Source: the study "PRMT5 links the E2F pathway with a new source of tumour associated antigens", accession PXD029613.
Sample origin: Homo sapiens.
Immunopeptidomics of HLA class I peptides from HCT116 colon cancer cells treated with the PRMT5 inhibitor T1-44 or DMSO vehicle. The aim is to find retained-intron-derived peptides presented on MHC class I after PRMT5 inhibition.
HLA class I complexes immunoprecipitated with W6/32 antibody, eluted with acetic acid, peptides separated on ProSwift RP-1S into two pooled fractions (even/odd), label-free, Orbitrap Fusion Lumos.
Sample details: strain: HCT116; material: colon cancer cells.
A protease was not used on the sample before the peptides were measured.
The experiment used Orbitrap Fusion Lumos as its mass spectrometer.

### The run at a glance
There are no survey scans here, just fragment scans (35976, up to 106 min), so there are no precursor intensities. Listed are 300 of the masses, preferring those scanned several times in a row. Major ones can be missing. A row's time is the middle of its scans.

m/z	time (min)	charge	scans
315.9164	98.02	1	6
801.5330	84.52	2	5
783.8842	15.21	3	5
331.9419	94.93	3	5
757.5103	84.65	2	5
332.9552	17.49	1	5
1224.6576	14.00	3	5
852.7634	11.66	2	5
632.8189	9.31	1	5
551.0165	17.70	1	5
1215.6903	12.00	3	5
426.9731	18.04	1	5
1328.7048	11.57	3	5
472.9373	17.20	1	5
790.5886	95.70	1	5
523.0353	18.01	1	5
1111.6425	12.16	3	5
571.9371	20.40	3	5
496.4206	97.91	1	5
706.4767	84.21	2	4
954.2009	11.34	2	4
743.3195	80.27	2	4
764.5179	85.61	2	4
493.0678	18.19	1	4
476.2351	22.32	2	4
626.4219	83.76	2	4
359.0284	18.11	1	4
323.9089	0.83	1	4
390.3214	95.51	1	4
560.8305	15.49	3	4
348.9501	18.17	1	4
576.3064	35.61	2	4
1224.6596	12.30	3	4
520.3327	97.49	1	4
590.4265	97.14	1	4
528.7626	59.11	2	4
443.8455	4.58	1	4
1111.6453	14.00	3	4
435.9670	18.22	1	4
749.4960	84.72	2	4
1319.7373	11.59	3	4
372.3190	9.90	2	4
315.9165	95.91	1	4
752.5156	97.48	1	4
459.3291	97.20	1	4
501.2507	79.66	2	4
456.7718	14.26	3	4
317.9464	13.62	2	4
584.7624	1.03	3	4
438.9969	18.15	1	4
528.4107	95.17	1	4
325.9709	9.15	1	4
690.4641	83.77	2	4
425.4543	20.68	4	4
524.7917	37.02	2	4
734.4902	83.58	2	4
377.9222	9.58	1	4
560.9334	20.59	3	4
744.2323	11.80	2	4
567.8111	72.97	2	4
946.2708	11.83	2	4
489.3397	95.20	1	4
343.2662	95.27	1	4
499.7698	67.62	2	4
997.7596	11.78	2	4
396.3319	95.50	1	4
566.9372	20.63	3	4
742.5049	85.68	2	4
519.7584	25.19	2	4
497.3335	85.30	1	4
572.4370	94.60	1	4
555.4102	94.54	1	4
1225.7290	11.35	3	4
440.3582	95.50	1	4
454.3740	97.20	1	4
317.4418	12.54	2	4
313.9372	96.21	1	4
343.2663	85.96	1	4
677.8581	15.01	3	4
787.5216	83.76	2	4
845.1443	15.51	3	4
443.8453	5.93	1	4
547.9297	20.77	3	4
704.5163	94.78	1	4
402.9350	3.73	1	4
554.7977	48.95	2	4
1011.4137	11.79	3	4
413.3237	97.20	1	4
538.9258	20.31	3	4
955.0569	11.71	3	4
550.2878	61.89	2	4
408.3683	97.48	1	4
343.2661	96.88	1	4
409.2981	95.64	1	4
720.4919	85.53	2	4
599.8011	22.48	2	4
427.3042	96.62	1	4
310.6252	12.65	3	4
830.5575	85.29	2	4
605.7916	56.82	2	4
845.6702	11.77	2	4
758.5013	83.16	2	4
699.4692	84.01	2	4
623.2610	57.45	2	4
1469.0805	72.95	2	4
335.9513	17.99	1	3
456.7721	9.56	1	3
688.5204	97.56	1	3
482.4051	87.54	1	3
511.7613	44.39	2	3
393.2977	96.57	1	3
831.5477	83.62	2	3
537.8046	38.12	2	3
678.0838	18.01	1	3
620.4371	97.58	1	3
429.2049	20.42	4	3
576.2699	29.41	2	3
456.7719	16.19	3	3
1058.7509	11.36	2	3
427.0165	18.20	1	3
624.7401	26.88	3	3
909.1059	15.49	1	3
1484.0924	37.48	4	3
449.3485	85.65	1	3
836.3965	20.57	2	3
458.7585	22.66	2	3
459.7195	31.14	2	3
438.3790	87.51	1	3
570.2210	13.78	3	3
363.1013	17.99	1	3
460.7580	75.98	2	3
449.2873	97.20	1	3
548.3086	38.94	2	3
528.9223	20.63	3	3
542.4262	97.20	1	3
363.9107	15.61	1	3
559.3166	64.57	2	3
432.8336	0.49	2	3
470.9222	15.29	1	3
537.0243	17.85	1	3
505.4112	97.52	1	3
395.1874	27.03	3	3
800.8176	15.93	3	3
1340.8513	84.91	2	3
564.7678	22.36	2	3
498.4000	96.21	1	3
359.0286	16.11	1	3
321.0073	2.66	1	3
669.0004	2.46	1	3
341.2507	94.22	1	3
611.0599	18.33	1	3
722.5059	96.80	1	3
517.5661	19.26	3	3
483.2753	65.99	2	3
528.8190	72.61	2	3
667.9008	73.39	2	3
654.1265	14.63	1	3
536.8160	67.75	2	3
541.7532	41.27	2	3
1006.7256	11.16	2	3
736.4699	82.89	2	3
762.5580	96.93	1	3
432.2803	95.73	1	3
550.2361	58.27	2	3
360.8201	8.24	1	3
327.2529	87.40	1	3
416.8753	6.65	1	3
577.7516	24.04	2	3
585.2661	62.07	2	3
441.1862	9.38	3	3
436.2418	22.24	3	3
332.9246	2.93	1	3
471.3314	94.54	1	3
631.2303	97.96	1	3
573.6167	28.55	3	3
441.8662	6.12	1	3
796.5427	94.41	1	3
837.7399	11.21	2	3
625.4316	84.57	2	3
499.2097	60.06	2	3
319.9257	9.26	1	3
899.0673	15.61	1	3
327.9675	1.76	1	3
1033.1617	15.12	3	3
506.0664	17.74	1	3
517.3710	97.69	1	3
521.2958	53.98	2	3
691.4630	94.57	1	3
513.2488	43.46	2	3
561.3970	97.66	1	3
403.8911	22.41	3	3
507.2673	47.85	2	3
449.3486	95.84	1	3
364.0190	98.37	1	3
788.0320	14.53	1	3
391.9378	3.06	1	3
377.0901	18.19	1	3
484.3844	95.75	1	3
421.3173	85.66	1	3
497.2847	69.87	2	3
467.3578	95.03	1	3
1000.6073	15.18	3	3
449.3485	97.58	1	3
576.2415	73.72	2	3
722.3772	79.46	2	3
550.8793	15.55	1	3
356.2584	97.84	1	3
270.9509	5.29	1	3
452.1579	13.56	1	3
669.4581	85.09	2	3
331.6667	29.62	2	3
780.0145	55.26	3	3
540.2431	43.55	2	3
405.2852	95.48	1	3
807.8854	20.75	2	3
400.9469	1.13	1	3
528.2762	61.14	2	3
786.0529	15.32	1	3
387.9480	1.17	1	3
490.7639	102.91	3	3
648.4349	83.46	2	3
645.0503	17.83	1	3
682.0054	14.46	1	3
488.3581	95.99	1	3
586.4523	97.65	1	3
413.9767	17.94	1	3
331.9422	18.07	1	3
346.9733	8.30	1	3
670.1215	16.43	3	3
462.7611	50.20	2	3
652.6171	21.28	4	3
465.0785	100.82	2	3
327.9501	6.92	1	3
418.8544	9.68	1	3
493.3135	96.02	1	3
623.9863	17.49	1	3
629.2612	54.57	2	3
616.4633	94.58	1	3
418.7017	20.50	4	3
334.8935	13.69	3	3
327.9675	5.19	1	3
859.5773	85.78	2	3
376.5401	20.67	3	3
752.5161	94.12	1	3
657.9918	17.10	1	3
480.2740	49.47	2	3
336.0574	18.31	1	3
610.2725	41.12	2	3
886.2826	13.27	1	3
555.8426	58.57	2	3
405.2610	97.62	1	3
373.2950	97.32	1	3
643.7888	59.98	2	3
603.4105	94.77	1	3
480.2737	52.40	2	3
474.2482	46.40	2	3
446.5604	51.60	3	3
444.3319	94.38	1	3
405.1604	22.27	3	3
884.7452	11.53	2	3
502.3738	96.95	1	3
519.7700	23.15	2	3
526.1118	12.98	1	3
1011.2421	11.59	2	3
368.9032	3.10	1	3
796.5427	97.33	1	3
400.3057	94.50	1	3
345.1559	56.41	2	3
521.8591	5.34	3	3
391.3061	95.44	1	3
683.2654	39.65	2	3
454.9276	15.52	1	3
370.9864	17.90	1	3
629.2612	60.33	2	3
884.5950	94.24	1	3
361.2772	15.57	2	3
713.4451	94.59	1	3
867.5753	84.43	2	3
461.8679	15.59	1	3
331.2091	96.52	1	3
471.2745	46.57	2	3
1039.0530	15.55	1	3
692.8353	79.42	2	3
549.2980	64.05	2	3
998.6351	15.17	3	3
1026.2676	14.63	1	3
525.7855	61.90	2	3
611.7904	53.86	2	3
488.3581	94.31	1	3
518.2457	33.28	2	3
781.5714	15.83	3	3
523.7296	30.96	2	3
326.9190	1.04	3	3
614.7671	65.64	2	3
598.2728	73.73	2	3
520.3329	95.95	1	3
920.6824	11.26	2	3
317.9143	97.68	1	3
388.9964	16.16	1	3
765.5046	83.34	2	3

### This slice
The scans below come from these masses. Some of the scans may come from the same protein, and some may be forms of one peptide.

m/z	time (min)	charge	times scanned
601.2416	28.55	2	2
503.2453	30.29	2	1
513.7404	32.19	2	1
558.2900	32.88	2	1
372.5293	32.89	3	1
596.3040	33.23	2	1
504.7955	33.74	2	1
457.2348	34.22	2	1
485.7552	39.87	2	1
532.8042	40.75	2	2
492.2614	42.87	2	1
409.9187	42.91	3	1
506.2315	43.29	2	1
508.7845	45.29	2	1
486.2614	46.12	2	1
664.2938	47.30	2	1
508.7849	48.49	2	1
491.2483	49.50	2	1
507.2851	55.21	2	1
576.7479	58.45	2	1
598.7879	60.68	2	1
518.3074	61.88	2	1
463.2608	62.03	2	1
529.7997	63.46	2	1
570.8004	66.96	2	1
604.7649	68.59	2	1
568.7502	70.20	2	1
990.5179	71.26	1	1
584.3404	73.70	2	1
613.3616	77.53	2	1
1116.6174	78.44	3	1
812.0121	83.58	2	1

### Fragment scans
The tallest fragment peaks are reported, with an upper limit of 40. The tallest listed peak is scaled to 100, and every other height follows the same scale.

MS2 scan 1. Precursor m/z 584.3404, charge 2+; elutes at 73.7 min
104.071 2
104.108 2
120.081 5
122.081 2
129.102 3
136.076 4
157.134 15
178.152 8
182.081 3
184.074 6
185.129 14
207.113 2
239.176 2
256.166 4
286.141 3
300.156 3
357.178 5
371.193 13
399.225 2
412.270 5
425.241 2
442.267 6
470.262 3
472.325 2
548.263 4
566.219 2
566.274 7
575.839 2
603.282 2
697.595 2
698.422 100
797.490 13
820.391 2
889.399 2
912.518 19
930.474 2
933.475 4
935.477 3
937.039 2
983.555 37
Interpreted peaks: y4+ 472.33 | y6+ +PE 698.42 | y7+ +V 797.49 | y8+ +D 912.52 | y9+ +A 983.56 | b2+ +AL 185.13 | b3+ +A 256.17 | b4+ +D 371.19 | b5+ +V 470.26 | a2+ 157.13 | a5+ 442.27 | internal-ADV 286.14 | internal-LAD 300.16 | internal-LADV 399.23
Rank 1: ALADVPELARL
Certainty: 0.99
From: 1,4-alpha-glucan-branching enzyme (GBE1, Q04446)

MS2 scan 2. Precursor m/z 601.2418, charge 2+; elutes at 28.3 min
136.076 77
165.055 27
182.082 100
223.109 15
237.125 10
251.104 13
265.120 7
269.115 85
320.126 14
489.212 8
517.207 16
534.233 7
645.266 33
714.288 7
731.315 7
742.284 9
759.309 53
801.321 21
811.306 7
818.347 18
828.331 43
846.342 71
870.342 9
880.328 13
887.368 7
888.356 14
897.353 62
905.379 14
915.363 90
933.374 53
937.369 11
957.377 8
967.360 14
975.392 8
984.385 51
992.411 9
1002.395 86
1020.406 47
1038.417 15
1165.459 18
Interpreted peaks: y1+ +Y 182.08 | y2+ +S 269.12 | y8+ 937.37 | y9+ +T 1038.42 | b2+ +YT 265.12 | b4+ +DH 517.21 | b5+ +Q 645.27 | b6+ +N 759.31 | b7+ +S 846.34 | b8+ +S 933.37 | b9+ +S 1020.41 | y2-H2O+ 251.10 | b6-NH3+ 742.28 | b7-H2O+ 828.33 | b8-H2O+ 915.36 | b9-H2O+ 1002.40 | a2+ 237.13 | a4+ 489.21 | a6+ 731.32 | a7+ 818.35 | a8+ 905.38 | a9+ 992.41 | imm. Y 136.08
Rank 1: YTDHQNSSSY
Certainty: 0.99
From: Transcription factor SOX-9 (SOX9, P48436)

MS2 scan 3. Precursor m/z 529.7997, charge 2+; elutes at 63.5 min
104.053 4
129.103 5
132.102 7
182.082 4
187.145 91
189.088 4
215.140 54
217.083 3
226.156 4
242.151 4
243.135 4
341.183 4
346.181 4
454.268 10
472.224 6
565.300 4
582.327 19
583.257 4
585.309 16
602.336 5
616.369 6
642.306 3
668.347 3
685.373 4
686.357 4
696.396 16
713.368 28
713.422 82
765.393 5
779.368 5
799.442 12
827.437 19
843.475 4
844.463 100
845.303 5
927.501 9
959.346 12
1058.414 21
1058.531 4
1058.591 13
Interpreted peaks: y1+ +L 132.10 | y5+ 616.37 | y6+ +P 713.42 | y7+ +M 844.46 | b2+ +TI 215.14 | b3+ +M 346.18 | b6+ +PKD 686.36 | b7+ +I 799.44 | b8+ +Q 927.50 | y2-H2O+ 242.15 | y2-NH3+ 243.14 | y6-NH3+ 696.40 | y7-NH3+ 827.44 | b6-H2O+ 668.35 | a2+ 187.15 | precursor+ 1058.59 | internal-PK 226.16 | internal-PKD 341.18 | internal-PKDI 454.27 | internal-MPKD 472.22 | internal-PKDIQ 582.33 | imm. M 104.05
Rank 1: TIMPKDIQL
Certainty: 0.99
From: Histone H3.3 (H3-3A, P84243) (or a close relative)

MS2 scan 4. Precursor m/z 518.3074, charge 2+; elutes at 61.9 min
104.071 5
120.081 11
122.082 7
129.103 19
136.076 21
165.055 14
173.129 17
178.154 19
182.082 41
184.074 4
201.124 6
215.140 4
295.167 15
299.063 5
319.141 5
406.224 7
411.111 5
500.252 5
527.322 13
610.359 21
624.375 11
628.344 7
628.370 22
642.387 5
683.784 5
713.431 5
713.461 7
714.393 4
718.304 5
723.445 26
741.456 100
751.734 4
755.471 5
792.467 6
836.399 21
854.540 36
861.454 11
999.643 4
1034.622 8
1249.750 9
Interpreted peaks: y1+ +Y 182.08 | y2+ +I 295.17 | b5+ 527.32 | b6+ +T 628.37 | b7+ +L 741.46 | b8+ +I 854.54 | b6-H2O+ 610.36 | b7-H2O+ 723.45 | a7+ 713.46 | internal-VT-CO 173.13 | internal-VT 201.12 | internal-TL 215.14 | imm. Y 136.08
Rank 1: KEVAVTLIY
Certainty: 0.99
From: Condensin complex subunit 1 (NCAPD2, Q15021)

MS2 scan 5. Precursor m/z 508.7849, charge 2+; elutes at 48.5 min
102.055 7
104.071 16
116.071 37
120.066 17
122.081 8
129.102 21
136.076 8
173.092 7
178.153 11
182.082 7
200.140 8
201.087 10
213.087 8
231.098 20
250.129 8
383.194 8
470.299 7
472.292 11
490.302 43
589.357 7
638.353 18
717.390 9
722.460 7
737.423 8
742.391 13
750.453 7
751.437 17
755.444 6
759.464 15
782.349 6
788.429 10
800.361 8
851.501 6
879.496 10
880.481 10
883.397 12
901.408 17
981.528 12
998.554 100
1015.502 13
Interpreted peaks: y1+ +T 120.07 | y5+ 589.36 | y7+ +GI 759.46 | y1-H2O+ 102.06 | y2-H2O+ 231.10 | b6-NH3+ 638.35 | b7-H2O+ 750.45 | b7-NH3+ 751.44 | b8-H2O+ 879.50 | b8-NH3+ 880.48 | internal-KVLE 470.30
Rank 1: QEGIKVLET
Certainty: 0.90
From: HEAT repeat-containing protein 5A (HEATR5A, Q86XA9) (or a close relative)

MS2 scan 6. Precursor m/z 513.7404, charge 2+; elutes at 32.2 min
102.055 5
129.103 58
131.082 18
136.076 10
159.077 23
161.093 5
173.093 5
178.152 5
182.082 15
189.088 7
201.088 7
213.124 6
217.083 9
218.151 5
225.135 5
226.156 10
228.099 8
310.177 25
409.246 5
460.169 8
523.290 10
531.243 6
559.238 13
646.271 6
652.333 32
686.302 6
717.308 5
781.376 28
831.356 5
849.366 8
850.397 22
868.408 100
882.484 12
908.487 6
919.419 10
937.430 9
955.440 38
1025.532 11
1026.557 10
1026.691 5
Interpreted peaks: y1+ +Y 182.08 | y2+ +K 310.18 | y3+ +V 409.25 | y4+ +N 523.29 | y5+ +E 652.33 | y6+ +E 781.38 | y7+ +S 868.41 | y8+ +S 955.44 | b2+ +AS 159.08 | b7+ 717.31 | y7-H2O+ 850.40 | y8-H2O+ 937.43 | b3-H2O+ 228.10 | a2+ 131.08 | internal-SE-CO 189.09 | internal-SE 217.08 | internal-SEEN 460.17 | imm. E 102.06 | imm. Y 136.08
Rank 1: ASSEENVKY
Certainty: 0.99
From: Serine/threonine-protein kinase Chk1 (CHEK1, O14757)

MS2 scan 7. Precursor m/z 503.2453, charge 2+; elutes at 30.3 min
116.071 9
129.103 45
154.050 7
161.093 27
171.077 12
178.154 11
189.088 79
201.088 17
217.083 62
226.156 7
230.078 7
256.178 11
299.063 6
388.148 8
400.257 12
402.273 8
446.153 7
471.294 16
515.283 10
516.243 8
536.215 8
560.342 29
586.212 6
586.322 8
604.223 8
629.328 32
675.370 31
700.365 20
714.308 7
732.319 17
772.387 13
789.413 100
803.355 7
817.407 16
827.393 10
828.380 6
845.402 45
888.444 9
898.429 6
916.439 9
Interpreted peaks: y2+ +AA 161.09 | y4+ +KI 402.27 | y6+ +GT 560.34 | y7+ +D 675.37 | y8+ +N 789.41 | b2+ +SE 217.08 | b4+ +ND 446.15 | b6+ +GT 604.22 | b7+ +K 732.32 | b8+ +I 845.40 | b9+ +A 916.44 | y8-NH3+ 772.39 | b6-H2O+ 586.21 | b7-H2O+ 714.31 | b8-H2O+ 827.39 | b8-NH3+ 828.38 | b9-H2O+ 898.43 | a2+ 189.09 | a8+ 817.41 | a9+ 888.44 | internal-ND 230.08 | internal-NDGT 388.15 | internal-GTKI 400.26
Rank 1: SENDGTKIAA
Certainty: 0.99
From: Armadillo repeat-containing protein 3 (ARMC3, Q5W041)

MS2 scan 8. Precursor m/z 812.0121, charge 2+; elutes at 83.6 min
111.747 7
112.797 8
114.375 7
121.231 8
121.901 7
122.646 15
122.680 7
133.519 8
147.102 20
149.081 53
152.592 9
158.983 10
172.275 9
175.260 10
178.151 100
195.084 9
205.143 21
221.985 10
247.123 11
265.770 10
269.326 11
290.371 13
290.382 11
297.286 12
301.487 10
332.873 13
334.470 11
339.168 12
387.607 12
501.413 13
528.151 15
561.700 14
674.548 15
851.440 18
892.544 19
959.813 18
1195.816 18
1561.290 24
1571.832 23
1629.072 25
Interpreted peaks: none
Rank 1: no confident match

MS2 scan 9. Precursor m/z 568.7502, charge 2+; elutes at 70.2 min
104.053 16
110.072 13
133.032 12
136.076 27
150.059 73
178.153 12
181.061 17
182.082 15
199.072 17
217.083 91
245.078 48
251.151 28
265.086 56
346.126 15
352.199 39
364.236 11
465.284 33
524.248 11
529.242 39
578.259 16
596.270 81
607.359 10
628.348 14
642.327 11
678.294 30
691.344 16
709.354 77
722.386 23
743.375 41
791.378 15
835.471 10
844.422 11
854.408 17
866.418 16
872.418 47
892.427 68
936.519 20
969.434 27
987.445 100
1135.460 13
Interpreted peaks: y1+ +M 150.06 | y2+ +D 265.09 | y5+ +HIY 678.29 | y6+ +I 791.38 | y7+ +T 892.43 | b2+ +DE 245.08 | b3+ +T 346.13 | b5+ +IH 596.27 | b6+ +I 709.35 | b7+ +Y 872.42 | b8+ +D 987.45 | b5-H2O+ 578.26 | b6-H2O+ 691.34 | b7-H2O+ 854.41 | b8-H2O+ 969.43 | a2+ 217.08 | a7+ 844.42 | internal-IH 251.15 | internal-TIH 352.20 | internal-IHI 364.24 | internal-TIHI 465.28 | internal-HIYD 529.24 | imm. M 104.05 | imm. H 110.07 | imm. Y 136.08
Rank 1: DETIHIYDM
Certainty: 0.99
From: p21-activated protein kinase-interacting protein 1 (PAK1IP1, Q9NWT1)
Probably mixed in: SLTIDGIRYV [z=2] - y5+ 607.36 | y6+ 722.39 | y7+ 835.47 | y8+ 936.52

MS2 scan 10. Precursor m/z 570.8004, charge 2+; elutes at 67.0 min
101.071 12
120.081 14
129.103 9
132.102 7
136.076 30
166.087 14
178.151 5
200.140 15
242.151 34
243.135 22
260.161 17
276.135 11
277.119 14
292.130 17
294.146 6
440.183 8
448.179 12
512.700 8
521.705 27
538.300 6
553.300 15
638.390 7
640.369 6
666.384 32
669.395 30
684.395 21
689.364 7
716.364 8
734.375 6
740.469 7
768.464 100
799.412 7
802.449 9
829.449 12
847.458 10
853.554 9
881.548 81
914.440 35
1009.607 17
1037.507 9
Interpreted peaks: y1+ +F 166.09 | y2+ +Q 294.15 | b6+ 684.40 | b7+ +Y 847.46 | y2-H2O+ 276.14 | y2-NH3+ 277.12 | y3-NH3+ 440.18 | b5-H2O+ 553.30 | b6-H2O+ 666.38 | b7-H2O+ 829.45 | imm. Q 101.07 | imm. F 120.08 | imm. Y 136.08
Rank 1: EEKALIYQF
Certainty: 0.90
From: Gamma-glutamyl hydrolase (GGH, Q92820)

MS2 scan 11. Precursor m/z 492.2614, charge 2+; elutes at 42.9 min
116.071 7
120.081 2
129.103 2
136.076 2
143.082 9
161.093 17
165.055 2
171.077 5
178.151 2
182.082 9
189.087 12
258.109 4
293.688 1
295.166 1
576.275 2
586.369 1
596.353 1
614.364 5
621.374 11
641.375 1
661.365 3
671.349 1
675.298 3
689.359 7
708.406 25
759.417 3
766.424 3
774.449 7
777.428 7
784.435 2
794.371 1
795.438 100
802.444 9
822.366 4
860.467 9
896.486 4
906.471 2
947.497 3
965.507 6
Interpreted peaks: y1+ +Y 182.08 | y2+ +L 295.17 | y5+ +GRL 621.37 | y6+ +S 708.41 | y7+ +S 795.44 | y8+ +T 896.49 | b2+ +ST 189.09 | b6+ 576.28 | b7+ +L 689.36 | b8+ +L 802.44 | y7-H2O+ 777.43 | b2-H2O+ 171.08 | b3-H2O+ 258.11 | b7-H2O+ 671.35 | b8-H2O+ 784.44 | a2+ 161.09 | a7+ 661.37 | a8+ 774.45 | imm. Y 136.08
Rank 1: STSSGRLLY
Certainty: 0.99
From: Insulin receptor substrate 1 (IRS1, P35568)

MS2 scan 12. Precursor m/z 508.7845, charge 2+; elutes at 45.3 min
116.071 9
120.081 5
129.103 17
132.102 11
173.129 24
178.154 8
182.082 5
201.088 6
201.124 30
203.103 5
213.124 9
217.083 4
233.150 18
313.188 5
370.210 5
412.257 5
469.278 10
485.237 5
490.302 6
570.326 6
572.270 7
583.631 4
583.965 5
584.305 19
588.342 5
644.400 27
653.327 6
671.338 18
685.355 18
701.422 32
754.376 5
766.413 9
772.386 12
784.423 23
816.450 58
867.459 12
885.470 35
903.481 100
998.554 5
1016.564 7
Interpreted peaks: y1+ +L 132.10 | y2+ +T 233.15 | y6+ 644.40 | y7+ +G 701.42 | y8+ +D 816.45 | y9+ +S 903.48 | b2+ +IS 201.12 | b7+ 685.36 | b8+ +V 784.42 | b9+ +T 885.47 | b8-H2O+ 766.41 | b9-H2O+ 867.46 | a2+ 173.13 | precursor+ 1016.56 | internal-PSK 313.19 | internal-GPSK 370.21 | internal-PSKV 412.26
Rank 1: ISDGPSKVTL
Certainty: 0.99
From: Coilin (COIL, P38432)

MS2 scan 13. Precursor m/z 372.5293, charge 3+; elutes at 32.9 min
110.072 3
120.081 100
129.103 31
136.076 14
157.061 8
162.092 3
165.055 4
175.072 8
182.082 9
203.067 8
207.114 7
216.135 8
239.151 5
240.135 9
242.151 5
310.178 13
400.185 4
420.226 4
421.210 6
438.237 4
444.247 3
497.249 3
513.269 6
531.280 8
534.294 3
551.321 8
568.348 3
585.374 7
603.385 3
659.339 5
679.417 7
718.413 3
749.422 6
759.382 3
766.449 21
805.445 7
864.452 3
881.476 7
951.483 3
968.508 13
Interpreted peaks: y1+ +Y 182.08 | y2+ +K 310.18 | y3+ +Q 438.24 | y4+ +I 551.32 | y5+ +K 679.42 | y6+ +S 766.45 | y7+ +D 881.48 | y8+ +S 968.51 | y3-H2O+ 420.23 | y3-NH3+ 421.21 | y4-NH3+ 534.29 | y6-NH3+ 749.42 | y7-NH3+ 864.45 | y8-NH3+ 951.48 | a2+ 207.11 | internal-SD-CO 175.07 | internal-SD 203.07 | internal-SK 216.14 | internal-IQ 242.15 | internal-DSKI 444.25 | imm. F 120.08 | imm. Y 136.08
Rank 1: FSDSKIQKY
Certainty: 0.99
From: Nipped-B-like protein (NIPBL, Q6KC79)

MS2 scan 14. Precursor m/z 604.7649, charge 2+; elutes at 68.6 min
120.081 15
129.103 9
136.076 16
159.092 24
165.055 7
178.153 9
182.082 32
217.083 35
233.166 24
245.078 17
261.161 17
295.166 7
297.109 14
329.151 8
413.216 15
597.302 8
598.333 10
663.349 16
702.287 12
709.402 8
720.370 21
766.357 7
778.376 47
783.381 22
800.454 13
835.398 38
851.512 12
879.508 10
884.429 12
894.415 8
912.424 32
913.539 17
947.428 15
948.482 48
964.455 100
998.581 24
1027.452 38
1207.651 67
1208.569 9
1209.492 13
Interpreted peaks: y1+ +Y 182.08 | y2+ +D 297.11 | y5+ +RPL 663.35 | y6+ +D 778.38 | y7+ +W 964.46 | b2+ +DE 245.08 | b5+ +WDR 702.29 | b7+ +PL 912.42 | b8+ +D 1027.45 | y7-NH3+ 947.43 | b7-H2O+ 894.42 | a2+ 217.08 | a7+ 884.43 | imm. Y 136.08 | imm. W 159.09
Rank 1: DEWDRPLDY
Certainty: 0.99
From: Myelin transcription factor 1 (MYT1, Q01538)

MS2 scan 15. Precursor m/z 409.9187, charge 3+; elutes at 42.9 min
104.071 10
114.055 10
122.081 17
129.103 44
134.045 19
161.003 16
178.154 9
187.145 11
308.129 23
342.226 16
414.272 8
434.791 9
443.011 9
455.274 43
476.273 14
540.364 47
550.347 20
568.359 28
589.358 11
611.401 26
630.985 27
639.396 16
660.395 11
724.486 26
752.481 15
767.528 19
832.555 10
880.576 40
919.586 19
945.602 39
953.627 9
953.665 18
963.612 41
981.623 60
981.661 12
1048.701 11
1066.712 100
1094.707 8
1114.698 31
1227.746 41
Interpreted peaks: y1+ +D 134.05 | y4+ +KTI 476.27 | y5+ +L 589.36 | y6+ +A 660.40 | y10+ 1114.70 | b1+ +[Acetyl]-A 114.06 | b4+ +GRK 455.27 | b5+ +L 568.36 | b6+ +A 639.40 | b7+ +L 752.48 | b8+ +K 880.58 | b9+ +T 981.62 | b10+ +I 1094.71 | b5-H2O+ 550.35 | b9-H2O+ 963.61 | a5+ 540.36 | a6+ 611.40 | a7+ 724.49 | a9+ 953.63 | a10+ 1066.71 | precursor+ 1227.75 | internal-GRK 342.23 | internal-ALKT 414.27
Rank 1: [Acetyl]-AGRKLALKTID
Certainty: 0.99
From: ATP synthase peripheral stalk subunit d, mitochondrial (ATP5PD, O75947)

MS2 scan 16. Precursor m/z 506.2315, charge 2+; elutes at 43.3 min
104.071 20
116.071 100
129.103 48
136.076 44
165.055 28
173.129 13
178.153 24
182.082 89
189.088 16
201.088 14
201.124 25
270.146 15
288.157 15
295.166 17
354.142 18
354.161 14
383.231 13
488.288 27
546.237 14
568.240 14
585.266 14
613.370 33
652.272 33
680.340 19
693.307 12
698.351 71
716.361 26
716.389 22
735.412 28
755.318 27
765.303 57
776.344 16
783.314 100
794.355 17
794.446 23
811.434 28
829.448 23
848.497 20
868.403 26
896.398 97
Interpreted peaks: y1+ +P 116.07 | b3+ +SEH 354.14 | b6+ +PNS 652.27 | b7+ +M 783.31 | b8+ +I 896.40 | b7-H2O+ 765.30 | a2+ 189.09 | a7+ 755.32 | a8+ 868.40
Rank 1: SEHPNSMIP
Certainty: 0.98
From: Lipopolysaccharide-responsive and beige-like anchor protein (LRBA, P50851)

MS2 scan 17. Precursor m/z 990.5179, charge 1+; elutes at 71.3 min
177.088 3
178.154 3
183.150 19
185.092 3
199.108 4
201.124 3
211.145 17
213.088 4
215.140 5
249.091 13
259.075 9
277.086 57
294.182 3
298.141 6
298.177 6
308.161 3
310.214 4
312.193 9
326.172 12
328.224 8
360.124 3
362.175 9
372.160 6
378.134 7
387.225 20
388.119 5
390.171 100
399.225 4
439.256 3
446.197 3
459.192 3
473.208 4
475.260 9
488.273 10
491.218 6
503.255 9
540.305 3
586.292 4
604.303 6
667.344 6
Interpreted peaks: y2+ +SA 177.09 | y4+ +PI 387.23 | y5+ +T 488.27 | b2+ +M[Oxidation]E 277.09 | b3+ +L 390.17 | b4+ +I 503.26 | b5+ +T 604.30 | b2-CH4SO+ 213.09 | b3-CH4SO+ 326.17 | b4-CH4SO+ 439.26 | b5-CH4SO+ 540.31 | b5-H2O+ 586.29 | a2+ 249.09 | a3+ 362.18 | a4+ 475.26 | internal-PI-CO 183.15 | internal-TP 199.11 | internal-IS 201.12 | internal-PI 211.15 | internal-IT 215.14 | internal-ITP-H2O 294.18 | internal-PIS 298.18 | internal-LIT-H2O 310.21 | internal-ITP 312.19 | internal-LIT 328.22 | internal-TPIS 399.23
Rank 1: M[Oxidation]ELITPISA
Certainty: 0.99
From: THO complex subunit 5 (THOC5, Q13769)

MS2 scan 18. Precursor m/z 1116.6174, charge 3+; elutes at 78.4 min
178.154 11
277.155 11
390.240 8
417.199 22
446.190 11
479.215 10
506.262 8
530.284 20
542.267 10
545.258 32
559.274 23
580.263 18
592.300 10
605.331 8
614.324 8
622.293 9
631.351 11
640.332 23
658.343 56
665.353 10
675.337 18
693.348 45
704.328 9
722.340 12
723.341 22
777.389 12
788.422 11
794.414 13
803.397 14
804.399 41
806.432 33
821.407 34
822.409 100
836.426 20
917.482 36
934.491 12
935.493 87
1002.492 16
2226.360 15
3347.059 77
Interpreted peaks: none
Rank 1: unassigned

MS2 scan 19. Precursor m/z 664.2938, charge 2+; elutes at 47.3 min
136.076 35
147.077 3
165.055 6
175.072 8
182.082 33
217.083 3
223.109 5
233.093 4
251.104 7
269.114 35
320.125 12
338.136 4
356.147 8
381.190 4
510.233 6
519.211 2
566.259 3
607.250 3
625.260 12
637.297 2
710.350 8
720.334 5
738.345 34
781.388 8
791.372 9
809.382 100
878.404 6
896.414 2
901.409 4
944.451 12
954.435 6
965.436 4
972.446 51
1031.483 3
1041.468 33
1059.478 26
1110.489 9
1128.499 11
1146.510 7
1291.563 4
Interpreted peaks: y1+ +Y 182.08 | y2+ +S 269.11 | y3+ +S 356.15 | y4+ +Y 519.21 | b4+ 381.19 | b5+ +E 510.23 | b6+ +D 625.26 | b7+ +L 738.35 | b8+ +A 809.38 | b9+ +Y 972.45 | b10+ +S 1059.48 | b11+ +S 1146.51 | y2-H2O+ 251.10 | y3-H2O+ 338.14 | b6-H2O+ 607.25 | b7-H2O+ 720.33 | b8-H2O+ 791.37 | b9-H2O+ 954.44 | b10-H2O+ 1041.47 | b11-H2O+ 1128.50 | a7+ 710.35 | a8+ 781.39 | a9+ 944.45 | a10+ 1031.48 | internal-SS-CO 147.08 | internal-SS 175.07 | imm. Y 136.08
Rank 1: ATAHEDLAYSSY
Certainty: 0.99
From: Amyloid protein-binding protein 2 (APPBP2, Q92624)

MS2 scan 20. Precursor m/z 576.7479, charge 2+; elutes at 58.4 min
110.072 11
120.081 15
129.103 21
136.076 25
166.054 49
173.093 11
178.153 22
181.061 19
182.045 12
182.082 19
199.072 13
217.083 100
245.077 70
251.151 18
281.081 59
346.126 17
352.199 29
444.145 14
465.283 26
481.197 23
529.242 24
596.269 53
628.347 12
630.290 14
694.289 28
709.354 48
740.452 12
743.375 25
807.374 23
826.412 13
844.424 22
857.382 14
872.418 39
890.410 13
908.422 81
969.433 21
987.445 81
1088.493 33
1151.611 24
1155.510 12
Against scan 9, this peptide measures about 16.00 Da heavier. Shared peaks include that scan's b2+, b3+, b5+, b6+, b7+ and b8+. Moved by the same mass: scan 9's y1+ to 166.05, y2+ to 281.08, y5+ to 694.29, y6+ to 807.37, y7+ to 908.42.
Interpreted peaks: y1+ +M[Oxidation] 166.05 | y2+ +D 281.08 | y3+ +Y 444.15 | y5+ +HI 694.29 | y6+ +I 807.37 | y7+ +T 908.42 | b2+ +DE 245.08 | b3+ +T 346.13 | b5+ +IH 596.27 | b6+ +I 709.35 | b7+ +Y 872.42 | b8+ +D 987.45 | y5-CH4SO+ 630.29 | y6-CH4SO+ 743.38 | y7-H2O+ 890.41 | b8-H2O+ 969.43 | a2+ 217.08 | a7+ 844.42 | internal-IH 251.15 | internal-TIH 352.20 | internal-TIHI 465.28 | internal-HIYD 529.24 | imm. H 110.07 | imm. Y 136.08
Rank 1: DETIHIYDM[Oxidation]
Certainty: 0.99
From: p21-activated protein kinase-interacting protein 1 (PAK1IP1, Q9NWT1)

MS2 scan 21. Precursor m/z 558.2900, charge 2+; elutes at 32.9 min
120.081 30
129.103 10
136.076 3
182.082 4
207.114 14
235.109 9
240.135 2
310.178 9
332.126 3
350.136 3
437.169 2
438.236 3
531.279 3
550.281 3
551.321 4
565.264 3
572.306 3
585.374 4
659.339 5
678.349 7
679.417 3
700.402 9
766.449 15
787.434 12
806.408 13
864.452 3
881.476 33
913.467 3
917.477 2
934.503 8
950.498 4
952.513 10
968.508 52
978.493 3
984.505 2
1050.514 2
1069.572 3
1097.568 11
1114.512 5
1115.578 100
The same neutral mass as scan 13, in a different charge state and at about the same time. The peaks in common include that scan's y1+, y2+, y3+, y4+, y5+, y6+, y7+ and y8+.
Interpreted peaks: y1+ +Y 182.08 | y2+ +K 310.18 | y3+ +Q 438.24 | y4+ +I 551.32 | y5+ +K 679.42 | y6+ +S 766.45 | y7+ +D 881.48 | y8+ +S 968.51 | b2+ +FS 235.11 | b3+ +D 350.14 | b4+ +S 437.17 | b5+ +K 565.26 | b6+ +I 678.35 | b7+ +Q 806.41 | b8+ +K 934.50 | y7-NH3+ 864.45 | y8-H2O+ 950.50 | b3-H2O+ 332.13 | b8-NH3+ 917.48 | a2+ 207.11 | precursor+ 1115.58 | imm. F 120.08 | imm. Y 136.08
Rank 1: FSDSKIQKY
Certainty: 0.99
From: Nipped-B-like protein (NIPBL, Q6KC79)

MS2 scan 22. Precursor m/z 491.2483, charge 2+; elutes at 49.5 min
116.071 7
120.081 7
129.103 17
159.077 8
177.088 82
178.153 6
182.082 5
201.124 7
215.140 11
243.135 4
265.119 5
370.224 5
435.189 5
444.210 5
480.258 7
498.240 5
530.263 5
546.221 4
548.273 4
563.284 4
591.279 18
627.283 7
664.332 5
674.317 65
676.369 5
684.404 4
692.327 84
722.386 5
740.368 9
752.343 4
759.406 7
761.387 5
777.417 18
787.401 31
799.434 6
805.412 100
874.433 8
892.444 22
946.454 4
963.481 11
Interpreted peaks: y2+ +SA 177.09 | b4+ 444.21 | b5+ +F 591.28 | b6+ +T 692.33 | b7+ +L 805.41 | b8+ +S 892.44 | y2-H2O+ 159.08 | b6-H2O+ 674.32 | b7-H2O+ 787.40 | b8-H2O+ 874.43 | a5+ 563.28 | a6+ 664.33 | a7+ 777.42 | internal-LS 201.12 | internal-TL 215.14 | internal-GEFT 435.19 | imm. F 120.08
Rank 1: KEGEFTLSA
Certainty: 0.99
From: Myosin phosphatase Rho-interacting protein (MPRIP, Q6WCQ1)

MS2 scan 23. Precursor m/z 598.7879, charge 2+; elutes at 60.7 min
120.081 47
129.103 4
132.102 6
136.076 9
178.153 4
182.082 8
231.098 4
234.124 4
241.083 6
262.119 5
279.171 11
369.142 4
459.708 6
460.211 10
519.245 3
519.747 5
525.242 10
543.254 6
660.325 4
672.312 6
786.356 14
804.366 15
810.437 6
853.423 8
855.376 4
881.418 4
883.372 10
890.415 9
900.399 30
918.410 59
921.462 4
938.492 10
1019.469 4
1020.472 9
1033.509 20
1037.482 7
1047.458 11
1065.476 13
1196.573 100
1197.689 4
Interpreted peaks: y1+ +L 132.10 | y2+ +F 279.17 | y7+ 938.49 | b4+ 543.25 | b6+ +FN 804.37 | b7+ +N 918.41 | b7++ 459.71 | b8+ +F 1065.48 | y7-NH3+ 921.46 | b2-H2O+ 241.08 | b3-H2O+ 369.14 | b4-H2O+ 525.24 | b5-H2O+ 672.31 | b6-H2O+ 786.36 | b7-H2O+ 900.40 | b8-H2O+ 1047.46 | a2+ 231.10 | a7+ 890.42 | a8+ 1037.48 | precursor+ 1196.57 | internal-FN-CO 234.12 | internal-FN 262.12 | imm. F 120.08
Rank 1: EEQRFNNFL
Certainty: 0.99
From: X-ray repair cross-complementing protein 5 (XRCC5, P13010)

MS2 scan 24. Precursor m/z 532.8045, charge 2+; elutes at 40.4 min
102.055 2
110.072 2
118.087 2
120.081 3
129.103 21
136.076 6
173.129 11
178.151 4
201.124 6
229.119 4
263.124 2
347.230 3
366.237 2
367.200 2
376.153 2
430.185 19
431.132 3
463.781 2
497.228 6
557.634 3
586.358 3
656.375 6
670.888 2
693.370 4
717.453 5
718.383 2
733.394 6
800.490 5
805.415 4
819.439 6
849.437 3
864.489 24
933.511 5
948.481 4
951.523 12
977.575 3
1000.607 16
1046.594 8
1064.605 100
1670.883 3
Interpreted peaks: y3+ +SKL 347.23 | y6+ +EKI 717.45 | y7+ +M[Oxidation] 864.49 | y8+ +L 977.58 | b2+ +SL 201.12 | b6+ 718.38 | b7+ +S 805.42 | b8+ +K 933.51 | y7-CH4SO+ 800.49 | a2+ 173.13 | precursor+ 1064.61 | imm. E 102.06
Rank 1: SLM[Oxidation]EKISKL
Certainty: 0.98
From: Dynamin-binding protein (DNMBP, Q6XZF7)

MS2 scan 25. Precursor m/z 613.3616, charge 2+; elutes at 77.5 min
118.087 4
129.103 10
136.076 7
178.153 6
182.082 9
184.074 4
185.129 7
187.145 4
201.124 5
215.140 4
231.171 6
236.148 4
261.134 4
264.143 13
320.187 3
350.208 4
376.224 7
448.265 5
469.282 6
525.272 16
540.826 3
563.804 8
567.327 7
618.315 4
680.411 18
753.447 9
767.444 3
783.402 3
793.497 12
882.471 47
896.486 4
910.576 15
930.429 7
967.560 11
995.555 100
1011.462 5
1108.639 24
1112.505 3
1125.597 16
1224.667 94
Interpreted peaks: y1+ +V 118.09 | y2+ +L 231.17 | y8+ 910.58 | b2+ +VT 201.12 | b7+ 767.44 | b8+ +D 882.47 | b9+ +L 995.56 | b10+ +L 1108.64 | a9+ 967.56 | internal-PRVVD 567.33 | internal-PRVVDL 680.41
Rank 1: VTDPRVVDLLV
Certainty: 0.99
From: NADH dehydrogenase [ubiquinone] 1 alpha subcomplex subunit 6 (NDUFA6, P56556)

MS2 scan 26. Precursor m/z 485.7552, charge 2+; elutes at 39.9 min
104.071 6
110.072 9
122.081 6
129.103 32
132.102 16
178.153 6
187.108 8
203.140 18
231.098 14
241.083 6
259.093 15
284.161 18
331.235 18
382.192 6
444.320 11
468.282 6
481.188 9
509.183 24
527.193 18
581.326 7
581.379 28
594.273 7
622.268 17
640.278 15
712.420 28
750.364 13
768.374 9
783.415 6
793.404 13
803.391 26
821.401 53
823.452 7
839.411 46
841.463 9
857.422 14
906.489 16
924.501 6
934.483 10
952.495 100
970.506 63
Interpreted peaks: y1+ +I 132.10 | y2+ +A 203.14 | y3+ +K 331.24 | y4+ +I 444.32 | y5+ +H 581.38 | y6+ +M 712.42 | y7+ +E 841.46 | b2+ +EE 259.09 | b4+ +MH 527.19 | b5+ +I 640.28 | b6+ +K 768.37 | b7+ +A 839.41 | y7-H2O+ 823.45 | b2-H2O+ 241.08 | b4-H2O+ 509.18 | b5-H2O+ 622.27 | b6-H2O+ 750.36 | b7-H2O+ 821.40 | a2+ 231.10 | precursor+ 970.51 | internal-MHI 382.19 | imm. H 110.07
Rank 1: EEMHIKAI
Certainty: 0.99
From: Amyloid protein-binding protein 2 (APPBP2, Q92624)

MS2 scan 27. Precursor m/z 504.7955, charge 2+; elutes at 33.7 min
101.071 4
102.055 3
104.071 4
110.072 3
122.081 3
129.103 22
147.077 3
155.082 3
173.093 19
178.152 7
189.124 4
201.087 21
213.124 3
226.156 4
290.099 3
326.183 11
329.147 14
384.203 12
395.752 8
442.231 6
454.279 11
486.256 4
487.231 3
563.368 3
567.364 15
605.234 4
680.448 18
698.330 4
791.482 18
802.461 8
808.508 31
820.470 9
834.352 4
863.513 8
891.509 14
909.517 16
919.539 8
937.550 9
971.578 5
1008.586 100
Interpreted peaks: y2+ +AV 189.12 | y3+ +H 326.18 | y4+ +K 454.28 | y5+ +I 567.36 | y6+ +L 680.45 | y7+ +Q 808.51 | y8+ +E 937.55 | b2+ +AE 201.09 | b3+ +Q 329.15 | b4+ +L 442.23 | b7+ +IKH 820.47 | b8+ +A 891.51 | y7-NH3+ 791.48 | y8-H2O+ 919.54 | b7-H2O+ 802.46 | a2+ 173.09 | a8+ 863.51 | precursor+ 1008.59 | imm. Q 101.07 | imm. E 102.06 | imm. H 110.07
Rank 1: AEQLIKHAV
Certainty: 0.99
From: Amyloid protein-binding protein 2 (APPBP2, Q92624)

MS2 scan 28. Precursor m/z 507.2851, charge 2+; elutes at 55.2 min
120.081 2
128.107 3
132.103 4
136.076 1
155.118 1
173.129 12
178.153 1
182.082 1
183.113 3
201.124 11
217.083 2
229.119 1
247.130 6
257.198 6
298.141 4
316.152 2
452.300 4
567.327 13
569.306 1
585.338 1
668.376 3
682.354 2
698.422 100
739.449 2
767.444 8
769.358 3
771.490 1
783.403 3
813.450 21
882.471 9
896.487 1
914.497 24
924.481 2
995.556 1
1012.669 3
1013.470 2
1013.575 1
Relative to scan 25, this peptide measures about 212.15 Da lighter. Recurring here: that scan's b2+, b7+ and b8+. Moved by the same mass: that scan's y8+ to 698.42 (y6+ here).
Interpreted peaks: y1+ +L 132.10 | y2+ +D 247.13 | y6+ 698.42 | y7+ +D 813.45 | y8+ +T 914.50 | b2+ +VT 201.12 | b3+ +D 316.15 | b5+ +PR 569.31 | b6+ +V 668.38 | b7+ +V 767.44 | b8+ +D 882.47 | y2-H2O+ 229.12 | y8-H2O+ 896.49 | b2-H2O+ 183.11 | b3-H2O+ 298.14 | a2+ 173.13 | a7+ 739.45 | internal-TD 217.08 | internal-PRVV 452.30 | internal-PRVVD 567.33
Rank 1: VTDPRVVDL
Certainty: 0.99
From: NADH dehydrogenase [ubiquinone] 1 alpha subcomplex subunit 6 (NDUFA6, P56556)

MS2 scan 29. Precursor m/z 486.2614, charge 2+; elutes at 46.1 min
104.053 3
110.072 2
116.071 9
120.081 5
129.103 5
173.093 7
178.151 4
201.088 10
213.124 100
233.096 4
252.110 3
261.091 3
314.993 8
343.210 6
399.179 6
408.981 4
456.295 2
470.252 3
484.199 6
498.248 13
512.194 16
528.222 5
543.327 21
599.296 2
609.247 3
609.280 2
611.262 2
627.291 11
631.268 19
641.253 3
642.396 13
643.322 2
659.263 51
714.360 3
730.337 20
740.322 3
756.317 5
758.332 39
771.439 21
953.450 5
Interpreted peaks: y3+ +PRA 343.21 | y4+ +L 456.30 | y5+ +S 543.33 | y6+ +V 642.40 | y7+ +E 771.44 | b2+ +AE 201.09 | a2+ 173.09
Rank 1: AEEVSLPRA
Certainty: 0.99
From: Insulin receptor substrate 1 (IRS1, P35568)

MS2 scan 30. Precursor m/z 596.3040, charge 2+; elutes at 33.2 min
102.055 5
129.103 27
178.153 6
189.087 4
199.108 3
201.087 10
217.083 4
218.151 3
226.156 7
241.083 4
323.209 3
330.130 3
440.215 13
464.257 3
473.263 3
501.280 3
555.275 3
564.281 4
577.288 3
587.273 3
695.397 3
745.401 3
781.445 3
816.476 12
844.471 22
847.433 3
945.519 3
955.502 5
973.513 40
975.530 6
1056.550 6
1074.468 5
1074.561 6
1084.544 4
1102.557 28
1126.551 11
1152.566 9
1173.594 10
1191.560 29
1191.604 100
Interpreted peaks: y7+ 847.43 | y8+ +K 975.53 | b2+ +SE 217.08 | b4+ +KR 501.28 | b6+ +PF 745.40 | b7+ +V 844.47 | b8+ +E 973.51 | b9+ +E 1102.56 | y2-H2O+ 201.09 | y3-H2O+ 330.13 | b8-H2O+ 955.50 | b9-H2O+ 1084.54 | a2+ 189.09 | a7+ 816.48 | a8+ 945.52 | a9+ 1074.56 | precursor+ 1191.60 | imm. E 102.06
Rank 1: SEKRPFVEEA
Certainty: 0.99
From: Transcription factor SOX-9 (SOX9, P48436) (or a close relative)

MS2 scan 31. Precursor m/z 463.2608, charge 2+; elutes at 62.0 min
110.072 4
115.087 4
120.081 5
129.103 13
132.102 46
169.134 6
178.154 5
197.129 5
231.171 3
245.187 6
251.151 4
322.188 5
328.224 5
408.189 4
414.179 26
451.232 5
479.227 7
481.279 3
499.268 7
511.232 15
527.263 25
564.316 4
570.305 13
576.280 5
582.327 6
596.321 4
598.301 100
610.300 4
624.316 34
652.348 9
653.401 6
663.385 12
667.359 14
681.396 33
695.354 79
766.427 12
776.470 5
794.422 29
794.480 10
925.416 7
Interpreted peaks: y1+ +L 132.10 | y2+ +V 231.17 | y3+ +P 328.22 | b3+ +FEH 414.18 | b4+ +L 527.26 | b5+ +A 598.30 | b6+ +P 695.35 | b7+ +V 794.42 | a4+ 499.27 | a5+ 570.31 | a6+ 667.36 | a7+ 766.43 | internal-PV-CO 169.13 | internal-PV 197.13 | internal-HL 251.15 | internal-HLA 322.19 | internal-EHLA 451.23 | imm. H 110.07 | imm. F 120.08
Rank 1: FEHLAPVL
Certainty: 0.99
From: Condensin complex subunit 1 (NCAPD2, Q15021)

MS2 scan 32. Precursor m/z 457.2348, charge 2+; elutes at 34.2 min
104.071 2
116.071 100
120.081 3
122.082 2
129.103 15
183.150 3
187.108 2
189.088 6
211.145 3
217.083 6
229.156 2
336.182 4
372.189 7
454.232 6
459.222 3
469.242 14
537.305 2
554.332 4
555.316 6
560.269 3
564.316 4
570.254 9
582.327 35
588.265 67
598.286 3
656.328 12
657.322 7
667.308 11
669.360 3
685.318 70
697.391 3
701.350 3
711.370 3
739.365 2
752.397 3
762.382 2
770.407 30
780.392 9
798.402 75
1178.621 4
Interpreted peaks: y1+ +P 116.07 | y2+ +I 229.16 | y6+ 697.39 | b2+ +TD 217.08 | b4+ +NK 459.22 | b5+ +E 588.27 | b6+ +P 685.32 | b7+ +I 798.40 | y2-H2O+ 211.15 | b5-H2O+ 570.25 | b6-H2O+ 667.31 | b7-H2O+ 780.39 | a2+ 189.09 | a5+ 560.27 | a6+ 657.32 | a7+ 770.41 | internal-NKE 372.19 | internal-NKEP 469.24
Rank 1: TDNKEPIP
Certainty: 0.85
From: DNA-directed RNA polymerase III subunit RPC3 (POLR3C, Q9BUI4)

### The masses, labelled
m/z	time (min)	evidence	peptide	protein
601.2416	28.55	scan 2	YTDHQNSSSY	SOX9
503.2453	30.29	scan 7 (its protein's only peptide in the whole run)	SENDGTKIAA	ARMC3 (rests on one peptide)
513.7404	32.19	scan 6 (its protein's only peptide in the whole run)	ASSEENVKY	CHEK1 (rests on one peptide)
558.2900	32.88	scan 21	FSDSKIQKY	NIPBL
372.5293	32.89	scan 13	FSDSKIQKY	NIPBL
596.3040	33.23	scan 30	SEKRPFVEEA	SOX9 (or a close relative)
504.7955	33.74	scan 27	AEQLIKHAV	APPBP2
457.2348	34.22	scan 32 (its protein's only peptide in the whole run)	TDNKEPIP	POLR3C (rests on one peptide)
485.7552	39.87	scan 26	EEMHIKAI	APPBP2
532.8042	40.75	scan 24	SLM[Oxidation]EKISKL	DNMBP
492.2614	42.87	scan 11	STSSGRLLY	IRS1
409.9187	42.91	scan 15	[Acetyl]-AGRKLALKTID	ATP5PD
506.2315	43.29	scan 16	SEHPNSMIP	LRBA
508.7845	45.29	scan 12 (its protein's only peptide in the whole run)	ISDGPSKVTL	COIL (rests on one peptide)
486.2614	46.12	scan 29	AEEVSLPRA	IRS1
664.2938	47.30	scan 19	ATAHEDLAYSSY	APPBP2
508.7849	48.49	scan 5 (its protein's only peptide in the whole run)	QEGIKVLET	HEATR5A (or a close relative) (rests on one peptide)
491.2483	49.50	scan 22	KEGEFTLSA	MPRIP
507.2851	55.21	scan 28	VTDPRVVDL	NDUFA6
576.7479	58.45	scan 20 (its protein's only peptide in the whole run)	DETIHIYDM[Oxidation]	PAK1IP1 (rests on one peptide)
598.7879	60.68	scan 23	EEQRFNNFL	XRCC5
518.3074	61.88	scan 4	KEVAVTLIY	NCAPD2
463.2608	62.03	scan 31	FEHLAPVL	NCAPD2
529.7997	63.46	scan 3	TIMPKDIQL	H3-3A (or a close relative)
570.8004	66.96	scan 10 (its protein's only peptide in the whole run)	EEKALIYQF	GGH (rests on one peptide)
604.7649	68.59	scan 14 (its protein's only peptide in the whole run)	DEWDRPLDY	MYT1 (rests on one peptide)
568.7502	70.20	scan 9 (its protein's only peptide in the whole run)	DETIHIYDM	PAK1IP1 (rests on one peptide)
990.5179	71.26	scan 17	M[Oxidation]ELITPISA	THOC5
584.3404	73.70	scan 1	ALADVPELARL	GBE1
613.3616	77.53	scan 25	VTDPRVVDLLV	NDUFA6
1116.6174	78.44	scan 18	no label	-
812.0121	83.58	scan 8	no label	-

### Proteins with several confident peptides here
- Scans 2 and 30: 2 peptides of Transcription factor SOX-9 (SOX9, P48436). These scans cover residues 149-158 and 442-451 of its 509 residues. 1 of the peptides could also come from a close relative.
- Scans 4 and 31: 2 peptides of Condensin complex subunit 1 (NCAPD2, Q15021). These scans cover residues 251-258 and 868-876 of its 1401 residues.
- Scans 11 and 29: 2 peptides of Insulin receptor substrate 1 (IRS1, P35568). These scans cover residues 792-800 and 1021-1029 of its 1242 residues.
- Scans 19, 26 and 27: 3 peptides of Amyloid protein-binding protein 2 (APPBP2, Q92624). These scans cover residues 265-273, 330-341 and 449-456 of its 585 residues.
- Scans 25 and 28: 2 peptides of NADH dehydrogenase [ubiquinone] 1 alpha subcomplex subunit 6 (NDUFA6, P56556). These scans cover residues 73-83 of its 128 residues.